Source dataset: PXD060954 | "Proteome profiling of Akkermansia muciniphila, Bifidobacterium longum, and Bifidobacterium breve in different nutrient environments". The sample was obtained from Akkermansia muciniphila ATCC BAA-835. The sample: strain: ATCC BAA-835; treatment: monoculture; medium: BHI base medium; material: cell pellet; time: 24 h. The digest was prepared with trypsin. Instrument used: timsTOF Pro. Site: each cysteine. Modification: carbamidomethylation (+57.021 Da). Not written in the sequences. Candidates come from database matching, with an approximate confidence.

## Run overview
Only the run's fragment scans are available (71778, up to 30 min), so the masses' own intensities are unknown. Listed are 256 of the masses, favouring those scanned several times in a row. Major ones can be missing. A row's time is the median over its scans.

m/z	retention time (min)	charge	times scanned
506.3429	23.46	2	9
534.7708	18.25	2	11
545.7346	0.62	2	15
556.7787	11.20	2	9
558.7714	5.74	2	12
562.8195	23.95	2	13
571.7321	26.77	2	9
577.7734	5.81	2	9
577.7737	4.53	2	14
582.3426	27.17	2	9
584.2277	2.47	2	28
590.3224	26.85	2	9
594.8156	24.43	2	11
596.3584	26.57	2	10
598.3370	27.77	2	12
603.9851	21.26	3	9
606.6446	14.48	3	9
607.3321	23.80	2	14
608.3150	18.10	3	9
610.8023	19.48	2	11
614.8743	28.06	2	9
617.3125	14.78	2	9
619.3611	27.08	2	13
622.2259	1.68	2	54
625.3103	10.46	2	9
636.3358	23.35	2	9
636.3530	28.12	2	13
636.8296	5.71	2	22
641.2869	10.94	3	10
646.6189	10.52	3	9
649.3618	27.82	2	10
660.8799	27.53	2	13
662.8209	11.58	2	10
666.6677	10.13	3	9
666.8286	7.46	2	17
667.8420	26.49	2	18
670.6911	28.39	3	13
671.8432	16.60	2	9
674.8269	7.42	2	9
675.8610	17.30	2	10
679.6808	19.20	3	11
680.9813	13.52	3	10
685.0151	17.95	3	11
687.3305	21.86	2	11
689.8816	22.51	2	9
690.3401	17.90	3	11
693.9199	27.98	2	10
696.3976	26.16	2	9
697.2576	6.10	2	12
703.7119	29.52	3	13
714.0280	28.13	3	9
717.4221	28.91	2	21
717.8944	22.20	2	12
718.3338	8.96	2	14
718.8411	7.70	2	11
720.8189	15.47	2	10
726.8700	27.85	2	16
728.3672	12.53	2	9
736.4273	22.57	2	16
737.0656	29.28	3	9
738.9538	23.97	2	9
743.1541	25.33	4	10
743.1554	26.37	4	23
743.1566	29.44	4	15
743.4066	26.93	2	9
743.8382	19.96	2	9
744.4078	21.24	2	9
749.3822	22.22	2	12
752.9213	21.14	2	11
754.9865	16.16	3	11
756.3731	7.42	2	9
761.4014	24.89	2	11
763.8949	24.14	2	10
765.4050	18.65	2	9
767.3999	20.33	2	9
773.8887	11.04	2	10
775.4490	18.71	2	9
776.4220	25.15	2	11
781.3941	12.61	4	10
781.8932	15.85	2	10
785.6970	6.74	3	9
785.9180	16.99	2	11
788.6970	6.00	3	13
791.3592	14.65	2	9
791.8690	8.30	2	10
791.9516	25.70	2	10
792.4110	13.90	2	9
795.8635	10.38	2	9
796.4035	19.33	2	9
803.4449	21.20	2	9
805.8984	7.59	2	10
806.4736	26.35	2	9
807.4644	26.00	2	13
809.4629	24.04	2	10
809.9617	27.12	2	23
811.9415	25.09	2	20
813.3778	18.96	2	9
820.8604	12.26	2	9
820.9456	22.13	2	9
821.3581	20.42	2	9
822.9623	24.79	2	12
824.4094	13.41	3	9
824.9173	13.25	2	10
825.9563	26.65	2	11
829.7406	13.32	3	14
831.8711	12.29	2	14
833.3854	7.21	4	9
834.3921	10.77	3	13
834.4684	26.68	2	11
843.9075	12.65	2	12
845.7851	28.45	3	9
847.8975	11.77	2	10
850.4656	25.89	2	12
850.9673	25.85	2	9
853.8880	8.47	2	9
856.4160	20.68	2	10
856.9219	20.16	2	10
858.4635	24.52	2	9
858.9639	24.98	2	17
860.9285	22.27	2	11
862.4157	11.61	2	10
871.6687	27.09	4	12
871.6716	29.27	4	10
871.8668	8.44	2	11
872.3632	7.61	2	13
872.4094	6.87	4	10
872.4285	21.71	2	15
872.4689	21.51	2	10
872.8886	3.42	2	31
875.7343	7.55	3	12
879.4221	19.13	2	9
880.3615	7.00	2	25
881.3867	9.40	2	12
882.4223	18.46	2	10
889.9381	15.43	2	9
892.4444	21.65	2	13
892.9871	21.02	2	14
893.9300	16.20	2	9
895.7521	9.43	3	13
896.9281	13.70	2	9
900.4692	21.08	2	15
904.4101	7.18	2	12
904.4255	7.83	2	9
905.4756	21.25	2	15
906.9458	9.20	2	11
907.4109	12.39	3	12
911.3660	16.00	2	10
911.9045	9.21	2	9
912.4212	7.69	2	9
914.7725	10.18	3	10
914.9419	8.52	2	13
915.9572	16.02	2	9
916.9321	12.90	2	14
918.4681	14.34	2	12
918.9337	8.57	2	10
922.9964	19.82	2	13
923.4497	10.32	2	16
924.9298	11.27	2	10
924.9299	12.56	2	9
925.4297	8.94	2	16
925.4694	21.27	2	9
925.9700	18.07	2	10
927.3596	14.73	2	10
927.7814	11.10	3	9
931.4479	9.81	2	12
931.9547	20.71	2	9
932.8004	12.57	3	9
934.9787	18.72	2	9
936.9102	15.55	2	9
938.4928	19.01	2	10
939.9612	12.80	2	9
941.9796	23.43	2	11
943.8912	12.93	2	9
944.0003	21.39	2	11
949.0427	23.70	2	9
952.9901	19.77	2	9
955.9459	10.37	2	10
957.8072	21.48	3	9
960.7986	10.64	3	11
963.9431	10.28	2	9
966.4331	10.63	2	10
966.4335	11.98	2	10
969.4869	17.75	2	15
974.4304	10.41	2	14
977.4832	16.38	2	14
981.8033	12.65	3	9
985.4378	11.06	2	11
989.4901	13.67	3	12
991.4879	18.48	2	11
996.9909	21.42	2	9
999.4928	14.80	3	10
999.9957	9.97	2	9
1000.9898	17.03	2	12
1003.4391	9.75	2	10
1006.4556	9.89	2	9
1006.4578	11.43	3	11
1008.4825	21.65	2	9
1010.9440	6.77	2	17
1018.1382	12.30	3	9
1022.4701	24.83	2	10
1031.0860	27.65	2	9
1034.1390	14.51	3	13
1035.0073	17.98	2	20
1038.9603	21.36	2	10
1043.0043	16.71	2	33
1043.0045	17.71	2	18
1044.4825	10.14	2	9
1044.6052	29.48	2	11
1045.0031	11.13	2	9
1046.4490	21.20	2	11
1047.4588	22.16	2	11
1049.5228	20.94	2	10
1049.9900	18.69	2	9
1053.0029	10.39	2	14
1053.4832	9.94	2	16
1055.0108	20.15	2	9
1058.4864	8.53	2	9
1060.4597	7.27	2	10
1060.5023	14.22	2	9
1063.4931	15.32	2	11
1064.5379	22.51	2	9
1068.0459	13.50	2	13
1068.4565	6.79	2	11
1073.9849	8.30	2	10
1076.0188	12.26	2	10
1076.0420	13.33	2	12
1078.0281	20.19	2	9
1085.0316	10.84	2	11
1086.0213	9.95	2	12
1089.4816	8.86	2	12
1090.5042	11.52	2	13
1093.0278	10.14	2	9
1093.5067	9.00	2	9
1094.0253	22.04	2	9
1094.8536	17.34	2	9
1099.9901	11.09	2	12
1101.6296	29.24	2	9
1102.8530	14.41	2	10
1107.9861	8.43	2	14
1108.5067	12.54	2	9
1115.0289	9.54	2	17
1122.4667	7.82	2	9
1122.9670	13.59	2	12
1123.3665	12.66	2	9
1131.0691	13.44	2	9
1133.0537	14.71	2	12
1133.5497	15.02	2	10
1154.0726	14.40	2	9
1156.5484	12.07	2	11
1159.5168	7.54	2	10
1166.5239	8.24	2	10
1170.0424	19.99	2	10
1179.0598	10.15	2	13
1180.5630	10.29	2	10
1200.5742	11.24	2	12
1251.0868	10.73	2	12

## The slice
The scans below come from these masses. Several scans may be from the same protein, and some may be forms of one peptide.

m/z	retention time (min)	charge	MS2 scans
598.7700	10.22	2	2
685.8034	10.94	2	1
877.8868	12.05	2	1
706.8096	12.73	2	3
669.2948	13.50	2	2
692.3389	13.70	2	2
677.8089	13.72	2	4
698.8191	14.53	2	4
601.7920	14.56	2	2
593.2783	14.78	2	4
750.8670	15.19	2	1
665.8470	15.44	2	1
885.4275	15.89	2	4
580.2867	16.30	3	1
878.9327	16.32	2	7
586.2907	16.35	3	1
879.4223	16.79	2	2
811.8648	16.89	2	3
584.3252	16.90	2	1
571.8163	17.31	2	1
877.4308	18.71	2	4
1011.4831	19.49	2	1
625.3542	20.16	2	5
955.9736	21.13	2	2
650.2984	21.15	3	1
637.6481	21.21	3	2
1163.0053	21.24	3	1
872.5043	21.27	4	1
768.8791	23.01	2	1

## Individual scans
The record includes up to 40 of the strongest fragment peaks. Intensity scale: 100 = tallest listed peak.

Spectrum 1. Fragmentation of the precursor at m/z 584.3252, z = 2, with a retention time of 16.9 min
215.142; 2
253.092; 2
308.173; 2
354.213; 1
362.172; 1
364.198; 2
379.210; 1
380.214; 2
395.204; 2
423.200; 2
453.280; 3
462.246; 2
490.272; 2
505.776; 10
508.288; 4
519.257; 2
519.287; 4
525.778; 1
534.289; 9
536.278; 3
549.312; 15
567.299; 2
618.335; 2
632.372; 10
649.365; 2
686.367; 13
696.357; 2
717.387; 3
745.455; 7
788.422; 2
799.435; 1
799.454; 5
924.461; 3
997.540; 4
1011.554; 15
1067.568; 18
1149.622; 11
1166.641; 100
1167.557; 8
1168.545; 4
Possible identities: {"GLDHLLSAVSR": "90%"}
Annotated peaks:
519.287 y5
632.372 y6 +L
745.455 y7 +L
997.540 y9 +DH
423.200 b4
536.278 b5 +L
649.365 b6 +L
308.173 y6-17^2
490.272 y9-18^2
395.204 a4
508.288 a5

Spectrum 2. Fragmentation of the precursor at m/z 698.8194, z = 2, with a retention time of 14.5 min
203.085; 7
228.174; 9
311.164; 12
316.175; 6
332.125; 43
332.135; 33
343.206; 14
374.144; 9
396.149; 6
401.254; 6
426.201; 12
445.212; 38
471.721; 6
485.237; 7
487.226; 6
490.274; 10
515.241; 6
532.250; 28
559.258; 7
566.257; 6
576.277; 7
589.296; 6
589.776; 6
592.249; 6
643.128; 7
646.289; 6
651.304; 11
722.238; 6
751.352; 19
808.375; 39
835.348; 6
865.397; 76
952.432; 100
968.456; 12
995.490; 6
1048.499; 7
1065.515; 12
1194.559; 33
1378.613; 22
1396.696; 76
Possible identities: {"MAELSGGTCFPAR": "99%"}
Annotated peaks:
343.206 y3 +PAR
490.274 y4 +F
751.352 y6 +TC
808.375 y7 +G
865.397 y8 +G
952.432 y9 +S
1065.515 y10 +L
1194.559 y11 +E
203.085 b2 +MA
332.125 b3 +E
445.212 b4 +L
532.250 b5 +S
646.289 b7 +GG
1048.499 y10-17

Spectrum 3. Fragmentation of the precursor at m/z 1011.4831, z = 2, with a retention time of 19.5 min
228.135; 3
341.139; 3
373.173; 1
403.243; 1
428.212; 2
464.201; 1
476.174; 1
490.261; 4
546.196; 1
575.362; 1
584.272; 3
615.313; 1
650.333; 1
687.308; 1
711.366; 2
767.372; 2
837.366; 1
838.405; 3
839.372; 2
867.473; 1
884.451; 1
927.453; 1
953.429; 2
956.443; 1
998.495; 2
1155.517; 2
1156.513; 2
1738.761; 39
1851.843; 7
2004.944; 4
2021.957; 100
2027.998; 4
Possible identities: {"GLLPDQSGVMADANYSLDR": "99%"}
Annotated peaks:
490.261 y4
767.372 y6 +NY
838.405 y7 +A
953.429 y8 +D
1155.517 y10 +MA
1738.761 y16
1851.843 y17 +L
711.366 b7
998.495 b10 +GVM
2021.957 prec
1156.513 y10+i

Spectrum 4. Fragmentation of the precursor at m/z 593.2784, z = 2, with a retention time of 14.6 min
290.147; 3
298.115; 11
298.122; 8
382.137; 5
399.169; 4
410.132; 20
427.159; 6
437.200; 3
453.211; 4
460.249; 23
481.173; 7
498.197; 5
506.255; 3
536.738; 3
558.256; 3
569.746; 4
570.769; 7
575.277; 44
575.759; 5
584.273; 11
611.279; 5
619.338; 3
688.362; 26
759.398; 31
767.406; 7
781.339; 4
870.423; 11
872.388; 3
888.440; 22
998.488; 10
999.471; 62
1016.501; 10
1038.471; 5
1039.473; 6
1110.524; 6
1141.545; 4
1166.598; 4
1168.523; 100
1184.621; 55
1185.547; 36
Possible identities: {"WQ(-nh3)EALDAVDR": "30%"}
Annotated peaks:
290.147 y2 +DR
460.249 y4 +AV
575.277 y5 +D
688.362 y6 +L
759.398 y7 +A
888.440 y8 +E
999.471 y9 +Q(-nh3)
298.122 b2 +WQ(-nh3)
427.159 b3 +E
498.197 b4 +A
611.279 b5 +L
558.256 y5-17
870.423 y8-18
410.132 b3-17
481.173 b4-17
399.169 a3
584.273 prec-18^2
1185.547 prec

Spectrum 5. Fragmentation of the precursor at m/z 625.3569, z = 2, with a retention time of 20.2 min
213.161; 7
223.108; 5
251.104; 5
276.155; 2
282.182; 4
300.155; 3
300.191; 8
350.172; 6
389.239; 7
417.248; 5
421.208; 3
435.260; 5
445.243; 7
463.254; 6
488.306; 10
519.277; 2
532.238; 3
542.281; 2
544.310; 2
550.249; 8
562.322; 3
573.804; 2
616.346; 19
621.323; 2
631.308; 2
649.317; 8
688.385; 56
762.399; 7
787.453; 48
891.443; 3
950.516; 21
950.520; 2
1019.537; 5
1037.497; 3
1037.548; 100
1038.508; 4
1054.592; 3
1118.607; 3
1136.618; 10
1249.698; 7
Possible identities: {"LVSYVAEVLEK": "99%"}
Annotated peaks:
276.155 y2 +EK
389.239 y3 +L
488.306 y4 +V
688.385 y6 +AE
787.453 y7 +V
950.520 y8 +Y
1037.548 y9 +S
519.277 y9^2
1136.618 y10 +V
213.161 b2 +LV
300.191 b3 +S
463.254 b4 +Y
562.322 b5 +V
762.399 b7 +AE
1019.537 y9-18
1118.607 y10-18
282.182 b3-18
445.243 b4-18
544.310 b5-18
435.260 a4
616.346 prec-18^2
1249.698 prec
223.108 int SY-28
251.104 int SY
300.155 int VAE
350.172 int VSY
421.208 int SYVA

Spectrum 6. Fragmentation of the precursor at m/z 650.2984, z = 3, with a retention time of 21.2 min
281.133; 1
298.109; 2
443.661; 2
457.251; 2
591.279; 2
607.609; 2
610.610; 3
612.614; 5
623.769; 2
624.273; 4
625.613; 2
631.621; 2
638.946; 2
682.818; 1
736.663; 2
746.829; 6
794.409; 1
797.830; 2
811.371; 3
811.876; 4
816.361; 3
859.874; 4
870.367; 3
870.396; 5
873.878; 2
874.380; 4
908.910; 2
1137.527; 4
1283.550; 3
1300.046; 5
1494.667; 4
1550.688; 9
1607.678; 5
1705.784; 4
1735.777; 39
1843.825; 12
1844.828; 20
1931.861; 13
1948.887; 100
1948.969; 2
Possible identities: not identified

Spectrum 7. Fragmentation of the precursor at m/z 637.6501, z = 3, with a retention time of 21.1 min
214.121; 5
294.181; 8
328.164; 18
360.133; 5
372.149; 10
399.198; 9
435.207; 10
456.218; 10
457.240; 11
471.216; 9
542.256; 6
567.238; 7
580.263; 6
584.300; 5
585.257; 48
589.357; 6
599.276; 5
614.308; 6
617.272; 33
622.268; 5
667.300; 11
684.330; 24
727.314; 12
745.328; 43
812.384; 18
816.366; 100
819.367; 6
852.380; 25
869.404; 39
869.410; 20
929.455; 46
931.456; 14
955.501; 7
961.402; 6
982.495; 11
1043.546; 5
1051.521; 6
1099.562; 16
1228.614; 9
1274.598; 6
Possible identities: {"NVNAGEVQGLLAQCYFK": "99%"}
Annotated peaks:
294.181 y2 +FK
457.240 y3 +Y
617.272 y4 +C
745.328 y5 +Q
816.366 y6 +A
929.455 y7 +L
1099.562 y9 +GL
614.308 y10^2 +Q
214.121 b2 +NV
328.164 b3 +N
399.198 b4 +A
456.218 b5 +G
585.257 b6 +E
684.330 b7 +V
812.384 b8 +Q
869.410 b9 +G
982.495 b10 +L
667.300 b7-17
852.380 b9-17
360.133 int AQC
372.149 int NAGE

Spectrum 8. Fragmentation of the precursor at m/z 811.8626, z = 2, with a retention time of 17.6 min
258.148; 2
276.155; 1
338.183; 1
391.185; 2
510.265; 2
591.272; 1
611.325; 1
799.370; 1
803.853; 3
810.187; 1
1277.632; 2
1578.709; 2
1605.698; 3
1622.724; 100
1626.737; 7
Possible identities: unassigned

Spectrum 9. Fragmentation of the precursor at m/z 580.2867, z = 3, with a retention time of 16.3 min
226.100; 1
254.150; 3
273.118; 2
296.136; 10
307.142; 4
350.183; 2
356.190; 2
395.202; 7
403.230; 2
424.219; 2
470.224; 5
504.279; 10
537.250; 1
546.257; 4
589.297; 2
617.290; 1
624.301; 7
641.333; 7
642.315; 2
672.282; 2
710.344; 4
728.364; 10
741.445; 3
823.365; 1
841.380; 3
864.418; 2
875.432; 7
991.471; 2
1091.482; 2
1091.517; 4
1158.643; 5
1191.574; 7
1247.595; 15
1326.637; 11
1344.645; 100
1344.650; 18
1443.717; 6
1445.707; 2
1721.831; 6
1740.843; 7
Possible identities: unknown

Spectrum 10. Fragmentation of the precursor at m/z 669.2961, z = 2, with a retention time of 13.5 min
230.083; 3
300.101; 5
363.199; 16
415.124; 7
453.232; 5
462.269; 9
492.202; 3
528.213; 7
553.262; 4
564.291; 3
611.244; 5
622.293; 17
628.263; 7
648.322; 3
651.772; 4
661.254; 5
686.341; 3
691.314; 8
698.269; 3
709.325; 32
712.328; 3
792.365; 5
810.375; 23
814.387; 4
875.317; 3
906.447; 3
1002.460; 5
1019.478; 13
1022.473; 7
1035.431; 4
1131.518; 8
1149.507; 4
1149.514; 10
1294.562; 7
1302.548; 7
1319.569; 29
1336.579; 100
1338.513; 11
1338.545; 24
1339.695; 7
Possible identities: {"GMEN(-nh3)LTSCVTSR": "75%"}
Annotated peaks:
363.199 y3 +TSR
462.269 y4 +V
622.293 y5 +C
709.325 y6 +S
810.375 y7 +T
1149.514 y10 +EN(-nh3)L
415.124 b4
528.213 b5 +L
691.314 y6-18
792.365 y7-18
906.447 y8-17
453.232 y8-18^2
1002.460 y9-18
1131.518 y10-18
300.101 b3-18
611.244 b6-18
698.269 b7-18

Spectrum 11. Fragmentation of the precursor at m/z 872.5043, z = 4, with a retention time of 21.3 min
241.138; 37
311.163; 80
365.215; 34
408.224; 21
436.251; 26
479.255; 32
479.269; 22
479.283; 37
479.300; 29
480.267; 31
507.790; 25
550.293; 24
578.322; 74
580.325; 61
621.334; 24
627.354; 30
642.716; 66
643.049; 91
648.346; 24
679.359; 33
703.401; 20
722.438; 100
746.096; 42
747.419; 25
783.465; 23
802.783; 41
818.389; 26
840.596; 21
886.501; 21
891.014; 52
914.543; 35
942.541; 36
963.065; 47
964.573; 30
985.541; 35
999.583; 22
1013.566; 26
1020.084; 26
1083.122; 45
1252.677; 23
Possible identities: {"APAAPAVPPVAAAPAAPAAPPAAAAPTIPLRPAGLGGGIK": "60%"}
Annotated peaks:
914.543 y20^2
963.065 y21^2 +P
408.224 b5
479.255 b6 +A
578.322 b7 +V
942.541 b11
1013.566 b12 +A
1252.677 b15 +APA

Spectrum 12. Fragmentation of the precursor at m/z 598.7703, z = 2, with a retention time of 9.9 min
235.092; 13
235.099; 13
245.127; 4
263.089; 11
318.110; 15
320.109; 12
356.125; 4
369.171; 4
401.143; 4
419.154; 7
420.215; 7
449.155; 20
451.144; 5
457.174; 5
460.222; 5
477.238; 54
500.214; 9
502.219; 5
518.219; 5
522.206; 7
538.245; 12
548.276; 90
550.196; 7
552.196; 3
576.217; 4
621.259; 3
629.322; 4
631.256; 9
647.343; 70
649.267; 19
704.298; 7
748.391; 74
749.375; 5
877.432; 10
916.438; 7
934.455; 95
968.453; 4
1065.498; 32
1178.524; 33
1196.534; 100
Possible identities: {"MMGETVAGSASR": "99%"}
Annotated peaks:
420.215 y4
477.238 y5 +G
548.276 y6 +A
647.343 y7 +V
748.391 y8 +T
877.432 y9 +E
934.455 y10 +G
1065.498 y11 +M
263.089 b2 +MM
320.109 b3 +G
449.155 b4 +E
550.196 b5 +T
649.267 b6 +V
245.127 y2-17
916.438 y10-18
631.256 b6-18
235.092 a2
522.206 a5
1196.534 prec
318.110 int MGE

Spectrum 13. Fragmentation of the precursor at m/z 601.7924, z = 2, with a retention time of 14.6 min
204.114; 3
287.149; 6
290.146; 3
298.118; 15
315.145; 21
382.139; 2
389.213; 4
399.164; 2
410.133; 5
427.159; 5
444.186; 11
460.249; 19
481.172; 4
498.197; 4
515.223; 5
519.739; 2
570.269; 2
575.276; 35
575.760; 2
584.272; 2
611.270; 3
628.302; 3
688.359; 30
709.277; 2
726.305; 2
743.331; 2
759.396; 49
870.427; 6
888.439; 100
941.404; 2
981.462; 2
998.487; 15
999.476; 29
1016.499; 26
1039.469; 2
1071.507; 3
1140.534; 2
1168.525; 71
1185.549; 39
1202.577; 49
Possible identities: {"WQEALDAVDR": "99%"}
Annotated peaks:
290.146 y2 +DR
389.213 y3 +V
460.249 y4 +A
575.276 y5 +D
688.359 y6 +L
759.396 y7 +A
888.439 y8 +E
1016.499 y9 +Q
315.145 b2 +WQ
444.186 b3 +E
515.223 b4 +A
628.302 b5 +L
743.331 b6 +D
870.427 y8-18
998.487 y9-18
999.476 y9-17
298.118 b2-17
427.159 b3-17
498.197 b4-17
726.305 b6-17
287.149 a2
1202.577 prec

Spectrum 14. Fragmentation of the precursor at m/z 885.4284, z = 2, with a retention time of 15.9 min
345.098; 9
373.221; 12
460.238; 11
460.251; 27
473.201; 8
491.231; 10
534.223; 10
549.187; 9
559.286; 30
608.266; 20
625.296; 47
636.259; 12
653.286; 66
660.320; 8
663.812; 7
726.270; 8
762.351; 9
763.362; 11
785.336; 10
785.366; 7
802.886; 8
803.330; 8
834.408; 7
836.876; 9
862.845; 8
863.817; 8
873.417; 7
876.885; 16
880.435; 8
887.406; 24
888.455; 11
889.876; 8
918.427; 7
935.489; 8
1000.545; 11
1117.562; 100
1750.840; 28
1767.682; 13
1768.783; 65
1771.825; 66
Possible identities: {"FVENYPSVM(ox)NISPTR": "90%"}
Annotated peaks:
373.221 y3 +PTR
460.251 y4 +S
834.408 y7 +M(ox)NI
1117.562 y10 +PSV
559.286 y10^2
762.351 y13^2 +ENY
653.286 b5
802.886 y14-18^2
473.201 b4-17
636.259 b5-17
918.427 b8-18
625.296 a5

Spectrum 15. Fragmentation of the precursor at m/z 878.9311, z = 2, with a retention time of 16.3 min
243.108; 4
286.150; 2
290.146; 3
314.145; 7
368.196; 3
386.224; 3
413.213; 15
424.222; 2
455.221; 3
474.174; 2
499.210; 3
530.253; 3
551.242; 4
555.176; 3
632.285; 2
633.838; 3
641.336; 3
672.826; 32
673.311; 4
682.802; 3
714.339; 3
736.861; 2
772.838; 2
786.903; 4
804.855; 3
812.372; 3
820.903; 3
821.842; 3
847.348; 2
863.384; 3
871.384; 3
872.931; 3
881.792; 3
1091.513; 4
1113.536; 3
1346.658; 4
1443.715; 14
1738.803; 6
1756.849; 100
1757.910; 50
Possible identities: {"ANGAVPGVTDFSHTLDR": "90%"}
Annotated peaks:
290.146 y2 +DR
641.336 y5 +HTL
1091.513 y9
672.826 y12^2 +PGV
1443.715 y13 +V
243.108 b3 +ANG
314.145 b4 +A
413.213 b5 +V
286.150 a4
1756.849 prec

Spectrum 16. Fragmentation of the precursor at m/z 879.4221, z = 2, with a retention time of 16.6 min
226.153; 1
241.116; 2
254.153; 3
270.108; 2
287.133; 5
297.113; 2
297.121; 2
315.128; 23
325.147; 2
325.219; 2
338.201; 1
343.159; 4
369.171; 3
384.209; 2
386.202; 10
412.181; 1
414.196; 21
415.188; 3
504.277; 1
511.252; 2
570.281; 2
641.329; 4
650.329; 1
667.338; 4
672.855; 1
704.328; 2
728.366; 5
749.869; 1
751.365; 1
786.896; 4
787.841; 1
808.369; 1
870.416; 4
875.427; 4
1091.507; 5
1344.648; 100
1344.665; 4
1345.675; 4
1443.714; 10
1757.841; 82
Relative to scan 15, the neutral mass is about 0.98 Da heavier. The peaks in common include scan 15's y5, y9 and y13. Moved by the same mass: that scan's b4 to 315.128, b5 to 414.196.
Possible identities: {"AN(deam)GAVPGVTDFSHTLDR": "75%"}
Annotated peaks:
504.277 y4
641.329 y5 +H
728.366 y6 +S
875.427 y7 +F
1091.507 y9 +TD
1344.648 y12 +PGV
1443.714 y13 +V
315.128 b4
414.196 b5 +V
511.252 b6 +P
667.338 b8 +GV
386.202 y3-17
297.121 b4-18
751.365 b9-17
287.133 a4
870.416 prec-18^2
1757.841 prec
343.159 int N(deam)GAV

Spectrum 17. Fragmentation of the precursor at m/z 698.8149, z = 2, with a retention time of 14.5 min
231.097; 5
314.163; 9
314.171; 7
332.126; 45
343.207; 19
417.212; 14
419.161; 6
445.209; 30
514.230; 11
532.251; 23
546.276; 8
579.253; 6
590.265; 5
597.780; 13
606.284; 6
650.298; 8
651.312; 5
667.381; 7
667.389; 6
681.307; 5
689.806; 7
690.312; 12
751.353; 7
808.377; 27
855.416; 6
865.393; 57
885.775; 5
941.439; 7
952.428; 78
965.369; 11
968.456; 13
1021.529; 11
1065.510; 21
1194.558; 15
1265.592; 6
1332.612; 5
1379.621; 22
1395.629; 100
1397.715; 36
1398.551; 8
The same precursor as scan 2 and at about the same time. Shared peaks include scan 2's b4, y3, y6, y7, y8, y9, y10 and y11.
Possible identities: {"MAELSGGTCFPAR": "90%"}
Annotated peaks:
343.207 y3 +PAR
650.298 y5 +CF
751.353 y6 +T
808.377 y7 +G
865.393 y8 +G
952.428 y9 +S
1065.510 y10 +L
1194.558 y11 +E
597.780 y11^2
1265.592 y12 +A
332.126 b3 +MAE
445.209 b4 +L
514.230 b5-18
417.212 a4
689.806 prec-18^2
690.312 prec-17^2
314.171 int AEL

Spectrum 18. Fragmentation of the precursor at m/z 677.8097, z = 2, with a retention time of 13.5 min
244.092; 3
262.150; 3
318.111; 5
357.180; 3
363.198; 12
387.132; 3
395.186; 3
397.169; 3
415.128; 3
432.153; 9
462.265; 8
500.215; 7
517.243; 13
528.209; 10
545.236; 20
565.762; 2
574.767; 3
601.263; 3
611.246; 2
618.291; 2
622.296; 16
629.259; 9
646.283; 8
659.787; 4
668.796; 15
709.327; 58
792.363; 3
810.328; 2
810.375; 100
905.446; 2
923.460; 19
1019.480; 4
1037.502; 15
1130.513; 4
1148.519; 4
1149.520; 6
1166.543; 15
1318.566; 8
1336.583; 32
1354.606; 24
Possible identities: {"GMENLTSCVTSR": "99%"}
Annotated peaks:
262.150 y2 +SR
363.198 y3 +T
462.265 y4 +V
622.296 y5 +C
709.327 y6 +S
810.375 y7 +T
923.460 y8 +L
1037.502 y9 +N
1166.543 y10 +E
318.111 b3 +GME
432.153 b4 +N
545.236 b5 +L
646.283 b6 +T
792.363 y7-18
905.446 y8-18
1149.520 y10-17
574.767 y10-18^2
415.128 b4-17
528.209 b5-17
629.259 b6-17
517.243 a5
618.291 a6
668.796 prec-18^2
1354.606 prec
244.092 int EN

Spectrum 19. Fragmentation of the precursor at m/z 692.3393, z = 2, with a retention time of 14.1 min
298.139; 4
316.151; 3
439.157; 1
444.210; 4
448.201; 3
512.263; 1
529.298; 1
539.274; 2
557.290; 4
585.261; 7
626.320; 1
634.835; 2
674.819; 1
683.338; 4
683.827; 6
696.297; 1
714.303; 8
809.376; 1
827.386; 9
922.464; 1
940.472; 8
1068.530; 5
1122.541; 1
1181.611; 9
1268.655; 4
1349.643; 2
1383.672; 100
Possible identities: {"DSLQLLEHGEDK": "99%"}
Annotated peaks:
448.201 y4
585.261 y5 +H
714.303 y6 +E
827.386 y7 +L
940.472 y8 +L
1068.530 y9 +Q
1181.611 y10 +L
1268.655 y11 +S
634.835 y11^2
316.151 b3 +DSL
444.210 b4 +Q
557.290 b5 +L
1122.541 b10
696.297 y6-18
809.376 y7-18
922.464 y8-18
626.320 y11-17^2
298.139 b3-18
539.274 b5-18
529.298 a5
683.338 prec-18^2
683.827 prec-17^2
1383.672 prec
439.157 int HGED

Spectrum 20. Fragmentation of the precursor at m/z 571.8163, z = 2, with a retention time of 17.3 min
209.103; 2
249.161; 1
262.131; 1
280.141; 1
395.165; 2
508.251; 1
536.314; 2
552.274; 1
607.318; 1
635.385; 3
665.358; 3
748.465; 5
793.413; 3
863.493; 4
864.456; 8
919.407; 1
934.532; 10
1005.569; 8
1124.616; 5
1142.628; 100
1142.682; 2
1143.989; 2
Possible identities: {"HAADLVTFIR": "99%"}
Annotated peaks:
536.314 y4
635.385 y5 +V
748.465 y6 +L
863.493 y7 +D
934.532 y8 +A
1005.569 y9 +A
209.103 b2 +HA
280.141 b3 +A
395.165 b4 +D
508.251 b5 +L
607.318 b6 +V
262.131 b3-18
1142.628 prec
Likely also present: YLAQIEFTR, 2+, precursor 570.80. Ions: y4 552.274, y5 665.358, y6 793.413, y7 864.456

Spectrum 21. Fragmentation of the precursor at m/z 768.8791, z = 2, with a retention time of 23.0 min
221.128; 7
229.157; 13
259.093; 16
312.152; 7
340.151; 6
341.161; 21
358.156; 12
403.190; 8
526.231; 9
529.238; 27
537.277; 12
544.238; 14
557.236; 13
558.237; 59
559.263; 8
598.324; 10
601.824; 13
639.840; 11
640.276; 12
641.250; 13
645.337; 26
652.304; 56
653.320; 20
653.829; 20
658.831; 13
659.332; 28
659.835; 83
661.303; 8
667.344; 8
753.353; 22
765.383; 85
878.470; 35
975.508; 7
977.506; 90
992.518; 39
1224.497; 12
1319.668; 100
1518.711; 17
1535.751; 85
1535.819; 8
Possible identities: {"EEVWNILDQYAR selected as M+1": "99%"}
Annotated peaks:
537.277 y4
652.304 y5 +D
765.383 y6 +L
878.470 y7 +I
992.518 y8 +N
259.093 b2 +EE
358.156 b3 +V
544.238 b4 +W
340.151 b3-18
526.231 b4-18
640.276 b5-18
641.250 b5-17
753.353 b6-18
1535.751 prec
529.238 int EVWN

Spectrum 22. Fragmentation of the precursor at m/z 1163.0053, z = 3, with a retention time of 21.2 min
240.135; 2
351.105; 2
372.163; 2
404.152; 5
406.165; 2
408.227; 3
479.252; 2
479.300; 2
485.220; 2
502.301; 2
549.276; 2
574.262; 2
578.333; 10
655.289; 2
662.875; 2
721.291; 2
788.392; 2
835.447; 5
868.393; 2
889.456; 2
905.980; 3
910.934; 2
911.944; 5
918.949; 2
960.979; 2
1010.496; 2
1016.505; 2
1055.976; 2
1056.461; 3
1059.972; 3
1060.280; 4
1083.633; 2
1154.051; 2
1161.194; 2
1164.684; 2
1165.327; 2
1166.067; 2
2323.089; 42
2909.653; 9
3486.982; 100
Possible identities: {"APAAPAVPPVAAAPAAPAAPPAAAAPTIPLRPAGLGGGIK": "60%"}
Annotated peaks:
2909.653 y33
240.135 b3 +APA
408.227 b5 +AP
479.252 b6 +A
578.333 b7 +V
3486.982 prec

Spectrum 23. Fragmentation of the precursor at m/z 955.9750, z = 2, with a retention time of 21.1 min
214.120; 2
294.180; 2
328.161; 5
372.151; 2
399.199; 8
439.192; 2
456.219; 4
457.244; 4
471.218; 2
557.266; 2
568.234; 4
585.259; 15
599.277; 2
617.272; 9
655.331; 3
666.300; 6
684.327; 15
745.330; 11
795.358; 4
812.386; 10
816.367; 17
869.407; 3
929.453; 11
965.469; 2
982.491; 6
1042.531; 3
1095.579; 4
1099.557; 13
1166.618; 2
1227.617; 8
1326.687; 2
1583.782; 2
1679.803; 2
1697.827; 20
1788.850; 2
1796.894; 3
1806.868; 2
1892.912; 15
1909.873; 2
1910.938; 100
The same neutral mass as scan 7, at another charge and at about the same time. Recurring here: that scan's b10, y2, y3, y4, y5, y6, y7 and y9.
Possible identities: {"NVNAGEVQGLLAQCYFK": "99%"}
Annotated peaks:
294.180 y2 +FK
457.244 y3 +Y
617.272 y4 +C
745.330 y5 +Q
816.367 y6 +A
929.453 y7 +L
1042.531 y8 +L
1099.557 y9 +G
1227.617 y10 +Q
1326.687 y11 +V
1583.782 y14 +AGE
1697.827 y15 +N
1796.894 y16 +V
214.120 b2 +NV
328.161 b3 +N
399.199 b4 +A
456.219 b5 +G
585.259 b6 +E
684.327 b7 +V
812.386 b8 +Q
869.407 b9 +G
982.491 b10 +L
1095.579 b11 +L
1166.618 b12 +A
655.331 y11-17^2
1679.803 y15-18
439.192 b5-17
568.234 b6-17
795.358 b8-17
965.469 b10-17
557.266 a6
1910.938 prec
372.151 int NAGE

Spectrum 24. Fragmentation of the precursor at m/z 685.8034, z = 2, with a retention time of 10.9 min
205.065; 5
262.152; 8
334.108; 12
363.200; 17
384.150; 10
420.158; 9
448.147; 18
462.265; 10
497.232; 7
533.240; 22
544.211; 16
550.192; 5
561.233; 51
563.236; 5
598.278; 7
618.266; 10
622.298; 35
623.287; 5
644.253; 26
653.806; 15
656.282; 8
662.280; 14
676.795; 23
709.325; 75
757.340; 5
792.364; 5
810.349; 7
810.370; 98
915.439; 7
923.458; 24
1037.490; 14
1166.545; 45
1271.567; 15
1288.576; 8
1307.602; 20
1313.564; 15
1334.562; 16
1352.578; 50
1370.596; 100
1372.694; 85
Against scan 18, the neutral mass is about 15.99 Da heavier. Recurring here: scan 18's y3, y4, y5, y6, y7, y8, y9 and y10. Shifted by that mass: scan 18's b3 to 334.108, b4 to 448.147, b5 to 561.233, b6 to 662.280.
Possible identities: {"GM(ox)ENLTSCVTSR": "99%"}
Annotated peaks:
262.152 y2 +SR
363.200 y3 +T
462.265 y4 +V
622.298 y5 +C
709.325 y6 +S
810.370 y7 +T
923.458 y8 +L
1037.490 y9 +N
1166.545 y10 +E
1313.564 y11 +M(ox)
205.065 b2 +GM(ox)
334.108 b3 +E
448.147 b4 +N
561.233 b5 +L
662.280 b6 +T
792.364 y7-18
384.150 b4-64
497.232 b5-64
544.211 b5-17
598.278 b6-64
533.240 a5
653.806 prec-64^2
676.795 prec-18^2
1370.596 prec

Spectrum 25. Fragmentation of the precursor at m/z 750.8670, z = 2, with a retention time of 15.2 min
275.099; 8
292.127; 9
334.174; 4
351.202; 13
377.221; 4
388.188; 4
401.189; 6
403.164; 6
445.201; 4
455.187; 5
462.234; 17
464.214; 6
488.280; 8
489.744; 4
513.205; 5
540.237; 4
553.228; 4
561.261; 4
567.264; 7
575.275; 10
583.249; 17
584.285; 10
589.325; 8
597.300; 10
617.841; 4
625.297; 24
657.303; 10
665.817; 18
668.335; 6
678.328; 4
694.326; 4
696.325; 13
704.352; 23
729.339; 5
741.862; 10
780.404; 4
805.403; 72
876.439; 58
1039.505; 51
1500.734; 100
Possible identities: {"IGYQYATDTLEAR": "99%"}
Annotated peaks:
488.280 y4
589.325 y5 +T
704.352 y6 +D
805.403 y7 +T
876.439 y8 +A
1039.505 y9 +Y
584.285 y10^2 +Q
665.817 y11^2 +Y
694.326 y12^2 +G
334.174 b3 +IGY
462.234 b4 +Q
625.297 b5 +Y
696.325 b6 +A
575.275 y10-18^2
657.303 y11-17^2
445.201 b4-17
678.328 b6-18
597.300 a5
668.335 a6
741.862 prec-18^2
1500.734 prec
292.127 int YQ
455.187 int YQY
464.214 int QYAT

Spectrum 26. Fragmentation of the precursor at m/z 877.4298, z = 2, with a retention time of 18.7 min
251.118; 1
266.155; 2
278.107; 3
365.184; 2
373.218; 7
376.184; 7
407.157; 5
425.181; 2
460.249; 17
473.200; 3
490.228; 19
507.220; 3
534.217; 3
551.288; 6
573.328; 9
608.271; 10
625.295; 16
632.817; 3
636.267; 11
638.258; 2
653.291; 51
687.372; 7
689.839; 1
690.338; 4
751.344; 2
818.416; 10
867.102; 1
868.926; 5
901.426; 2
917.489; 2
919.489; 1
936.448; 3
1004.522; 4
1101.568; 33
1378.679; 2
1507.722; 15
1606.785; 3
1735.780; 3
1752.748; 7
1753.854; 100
Compared with scan 14, this peptide measures about 16.00 Da lighter. Recurring here: scan 14's b5, y3 and y4. Shifted by that mass, divided by the ion's charge: scan 14's y7 to 818.416, y10 to 1101.568, y10^2 to 551.288.
Possible identities: {"FVENYPSVMNISPTR": "99%"}
Annotated peaks:
373.218 y3 +PTR
460.249 y4 +S
573.328 y5 +I
687.372 y6 +N
818.416 y7 +M
917.489 y8 +V
1004.522 y9 +S
1101.568 y10 +P
551.288 y10^2
632.817 y11^2 +Y
1378.679 y12 +N
689.839 y12^2
1507.722 y13 +E
1606.785 y14 +V
376.184 b3 +FVE
490.228 b4 +N
653.291 b5 +Y
936.448 b8 +PSV
473.200 b4-17
636.267 b5-17
625.295 a5
868.926 prec-17^2
1753.854 prec
407.157 int ENY

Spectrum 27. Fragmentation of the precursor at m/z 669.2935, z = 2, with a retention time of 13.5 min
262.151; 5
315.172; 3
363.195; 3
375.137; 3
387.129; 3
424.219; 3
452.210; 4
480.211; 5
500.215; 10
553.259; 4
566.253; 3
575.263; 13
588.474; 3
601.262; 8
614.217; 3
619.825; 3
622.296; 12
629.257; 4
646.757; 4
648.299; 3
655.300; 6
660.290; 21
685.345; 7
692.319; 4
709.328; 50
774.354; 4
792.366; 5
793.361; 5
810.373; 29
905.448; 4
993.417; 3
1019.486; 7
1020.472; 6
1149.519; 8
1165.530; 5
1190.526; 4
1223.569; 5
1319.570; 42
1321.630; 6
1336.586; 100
Compared with scan 18, the neutral mass is about 17.03 Da lighter. The peaks in common include that scan's y2, y3, y5, y6 and y7. Moved by the same mass: scan 18's b6 to 629.257, y9 to 1020.472, y10 to 1149.519.
Possible identities: {"GMEN(-nh3)LTSCVTSR": "75%"}
Annotated peaks:
262.151 y2 +SR
363.195 y3 +T
622.296 y5 +CV
709.328 y6 +S
810.373 y7 +T
1020.472 y9 +N(-nh3)L
1149.519 y10 +E
575.263 y10^2
629.257 b6
792.366 y7-18
905.448 y8-18
566.253 y10-18^2
601.262 a6
660.290 prec-18^2

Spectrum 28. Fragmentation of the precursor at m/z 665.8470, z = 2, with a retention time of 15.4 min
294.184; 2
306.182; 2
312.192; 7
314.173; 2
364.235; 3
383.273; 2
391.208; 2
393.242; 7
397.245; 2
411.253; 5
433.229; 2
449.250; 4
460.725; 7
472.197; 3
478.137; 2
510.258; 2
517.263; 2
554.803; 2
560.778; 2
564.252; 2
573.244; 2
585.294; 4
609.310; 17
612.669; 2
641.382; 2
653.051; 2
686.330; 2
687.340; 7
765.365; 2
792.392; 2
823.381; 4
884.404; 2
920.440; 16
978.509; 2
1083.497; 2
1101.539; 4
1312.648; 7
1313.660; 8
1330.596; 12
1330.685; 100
Possible identities: {"IPTVPHLTCVGH": "99%"}
Annotated peaks:
472.197 y4
573.244 y5 +T
686.330 y6 +L
823.381 y7 +H
920.440 y8 +P
460.725 y8^2
510.258 y9^2 +V
560.778 y10^2 +T
609.310 y11^2 +P
312.192 b3 +IPT
411.253 b4 +V
294.184 b3-18
393.242 b4-18
1330.685 prec
449.250 int PHLT

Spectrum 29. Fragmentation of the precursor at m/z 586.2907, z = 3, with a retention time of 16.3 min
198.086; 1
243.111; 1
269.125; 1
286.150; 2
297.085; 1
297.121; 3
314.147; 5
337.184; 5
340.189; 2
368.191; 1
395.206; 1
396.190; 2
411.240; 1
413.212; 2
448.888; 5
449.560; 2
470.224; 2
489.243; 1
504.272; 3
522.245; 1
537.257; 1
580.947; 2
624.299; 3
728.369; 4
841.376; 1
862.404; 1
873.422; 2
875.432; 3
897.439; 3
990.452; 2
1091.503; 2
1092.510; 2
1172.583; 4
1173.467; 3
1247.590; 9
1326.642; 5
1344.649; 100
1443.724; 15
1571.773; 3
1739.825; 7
Same neutral mass as scan 15, in a different charge state and at about the same time. Recurring here: scan 15's b3, b4, b5, y9 and y13.
Possible identities: {"ANGAVPGVTDFSHTLDR": "99%"}
Annotated peaks:
504.272 y4
728.369 y6 +SH
875.432 y7 +F
990.452 y8 +D
1091.503 y9 +T
1247.590 y11 +GV
624.299 y11^2
1344.649 y12 +P
1443.724 y13 +V
1571.773 y15 +GA
243.111 b3 +ANG
314.147 b4 +A
413.212 b5 +V
537.257 y9-18^2
1172.583 y10-18
1326.642 y12-18
297.121 b4-17
395.206 b5-18
396.190 b5-17
286.150 a4
470.224 int PGVTD
1092.510 y9+i

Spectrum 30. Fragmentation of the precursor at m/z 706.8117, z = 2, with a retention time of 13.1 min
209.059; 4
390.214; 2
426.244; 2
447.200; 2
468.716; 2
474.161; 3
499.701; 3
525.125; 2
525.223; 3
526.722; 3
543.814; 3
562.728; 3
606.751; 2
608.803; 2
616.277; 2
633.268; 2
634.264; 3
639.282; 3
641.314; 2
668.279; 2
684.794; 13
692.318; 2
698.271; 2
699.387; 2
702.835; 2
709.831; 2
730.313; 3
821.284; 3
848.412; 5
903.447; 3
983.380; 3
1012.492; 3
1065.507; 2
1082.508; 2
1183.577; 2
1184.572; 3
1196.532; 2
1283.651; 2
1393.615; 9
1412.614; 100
Possible identities: {"M(ox)AELSGGTCFPAR": "60%"}
Annotated peaks:
1065.507 y10

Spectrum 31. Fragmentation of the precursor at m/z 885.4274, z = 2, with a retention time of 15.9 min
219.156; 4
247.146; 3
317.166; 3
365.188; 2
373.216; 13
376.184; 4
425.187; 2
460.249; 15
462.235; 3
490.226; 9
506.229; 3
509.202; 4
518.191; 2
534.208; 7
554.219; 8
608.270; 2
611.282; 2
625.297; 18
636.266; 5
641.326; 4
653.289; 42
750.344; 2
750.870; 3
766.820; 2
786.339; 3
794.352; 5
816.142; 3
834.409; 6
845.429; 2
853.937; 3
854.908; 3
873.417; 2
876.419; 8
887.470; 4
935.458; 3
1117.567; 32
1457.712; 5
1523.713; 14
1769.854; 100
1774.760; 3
Same precursor as scan 14 and at about the same time. Shared peaks include scan 14's b5, y3, y4, y7 and y10.
Possible identities: {"FVENYPSVM(ox)NISPTR": "99%"}
Annotated peaks:
373.216 y3 +PTR
460.249 y4 +S
834.409 y7 +M(ox)NI
1117.567 y10 +PSV
1523.713 y13 +ENY
247.146 b2 +FV
376.184 b3 +E
490.226 b4 +N
653.289 b5 +Y
750.344 b6 +P
636.266 b5-17
462.235 a4
625.297 a5
876.419 prec-18^2
1769.854 prec

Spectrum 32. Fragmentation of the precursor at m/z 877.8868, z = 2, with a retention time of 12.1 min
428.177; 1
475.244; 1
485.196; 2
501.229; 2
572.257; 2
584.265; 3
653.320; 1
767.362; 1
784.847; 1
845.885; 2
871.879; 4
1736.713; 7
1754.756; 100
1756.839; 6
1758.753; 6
Possible identities: {"PDQSGVM(ox)ADANYSLDR": "90%"}
Annotated peaks:
653.320 y5
767.362 y6 +N
428.177 b4
485.196 b5 +G
584.265 b6 +V
845.885 prec-64^2
1754.756 prec

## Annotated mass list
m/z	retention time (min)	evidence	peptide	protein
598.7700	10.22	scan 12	MMGETVAGSASR	Squalene/phytoene synthase (B2UMZ8)
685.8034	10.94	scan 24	GM(ox)ENLTSCVTSR	Tetratricopeptide TPR_2 repeat protein (B2UP12)
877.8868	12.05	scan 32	PDQSGVM(ox)ADANYSLDR	Tetratricopeptide TPR_2 repeat protein (B2UP12)
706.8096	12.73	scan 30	M(ox)AELSGGTCFPAR (uncertain)	Methylenetetrahydrofolate reductase (B2UQZ6), if the peptide is right
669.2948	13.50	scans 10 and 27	GMEN(-nh3)LTSCVTSR (uncertain)	Tetratricopeptide TPR_2 repeat protein (B2UP12), if the peptide is right
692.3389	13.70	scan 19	DSLQLLEHGEDK	Methylenetetrahydrofolate reductase (B2UQZ6)
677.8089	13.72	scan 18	GMENLTSCVTSR	Tetratricopeptide TPR_2 repeat protein (B2UP12)
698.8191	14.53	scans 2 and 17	MAELSGGTCFPAR	Methylenetetrahydrofolate reductase (B2UQZ6)
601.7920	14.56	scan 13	WQEALDAVDR	Tetratricopeptide TPR_2 repeat protein (B2UP12)
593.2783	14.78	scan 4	WQ(-nh3)EALDAVDR (only a guess)	Tetratricopeptide TPR_2 repeat protein (B2UP12), if the peptide is right
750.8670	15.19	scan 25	IGYQYATDTLEAR	Uncharacterized protein (A0A2N8I036)
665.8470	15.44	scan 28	IPTVPHLTCVGH	Methylenetetrahydrofolate reductase (B2UQZ6)
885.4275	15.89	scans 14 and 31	FVENYPSVM(ox)NISPTR	Tetratricopeptide TPR_2 repeat protein (B2UP12)
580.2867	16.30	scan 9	unknown	-
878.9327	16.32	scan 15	ANGAVPGVTDFSHTLDR	Tetratricopeptide TPR_2 repeat protein (B2UP12)
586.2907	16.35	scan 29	ANGAVPGVTDFSHTLDR	Tetratricopeptide TPR_2 repeat protein (B2UP12)
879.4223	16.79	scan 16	AN(deam)GAVPGVTDFSHTLDR (uncertain)	Tetratricopeptide TPR_2 repeat protein (B2UP12), if the peptide is right
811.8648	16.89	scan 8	unknown	-
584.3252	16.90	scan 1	GLDHLLSAVSR	Squalene/phytoene synthase (B2UMZ8)
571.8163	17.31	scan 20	HAADLVTFIR	Methylenetetrahydrofolate reductase (B2UQZ6)
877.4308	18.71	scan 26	FVENYPSVMNISPTR	Tetratricopeptide TPR_2 repeat protein (B2UP12)
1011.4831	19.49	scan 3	GLLPDQSGVMADANYSLDR	Tetratricopeptide TPR_2 repeat protein (B2UP12)
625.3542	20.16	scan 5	LVSYVAEVLEK	Tetratricopeptide TPR_2 repeat protein (B2UP12)
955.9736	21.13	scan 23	NVNAGEVQGLLAQCYFK	Tetratricopeptide TPR_2 repeat protein (B2UP12)
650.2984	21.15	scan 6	unknown	-
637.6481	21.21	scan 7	NVNAGEVQGLLAQCYFK	Tetratricopeptide TPR_2 repeat protein (B2UP12)
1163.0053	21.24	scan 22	APAAPAVPPVAAAPAAPAAPPAAAAPTIPLRPAGLGGGIK (uncertain)	Uncharacterized protein (A0A2N8I036), if the peptide is right
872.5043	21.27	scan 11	APAAPAVPPVAAAPAAPAAPPAAAAPTIPLRPAGLGGGIK (uncertain)	Uncharacterized protein (A0A2N8I036), if the peptide is right
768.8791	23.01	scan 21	EEVWNILDQYAR selected as M+1	Methylenetetrahydrofolate reductase (B2UQZ6)

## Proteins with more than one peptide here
- Scans 1 and 12: 2 peptides of Squalene/phytoene synthase (Amuc_0365, B2UMZ8). These scans cover residues 3-13 and 60-71 of its 299 residues.
- Scans 2, 17, 19, 20, 21 and 28: 5 peptides of Methylenetetrahydrofolate reductase (Amuc_1055, B2UQZ6). These scans cover residues 73-84, 87-98, 127-136, 228-240 and 300-311 of its 311 residues. Scan 30 may belong here too.
- Scans 3, 5, 7, 13, 14, 15, 18, 23, 24, 26, 29, 31 and 32: 8 peptides of Tetratricopeptide TPR_2 repeat protein (Amuc_0544, B2UP12). These scans cover residues 48-57, 153-169, 178-189, 223-237, 245-255, 280-298 and 302-318 of its 1077 residues. Scans 4, 10, 16 and 27 may belong here too.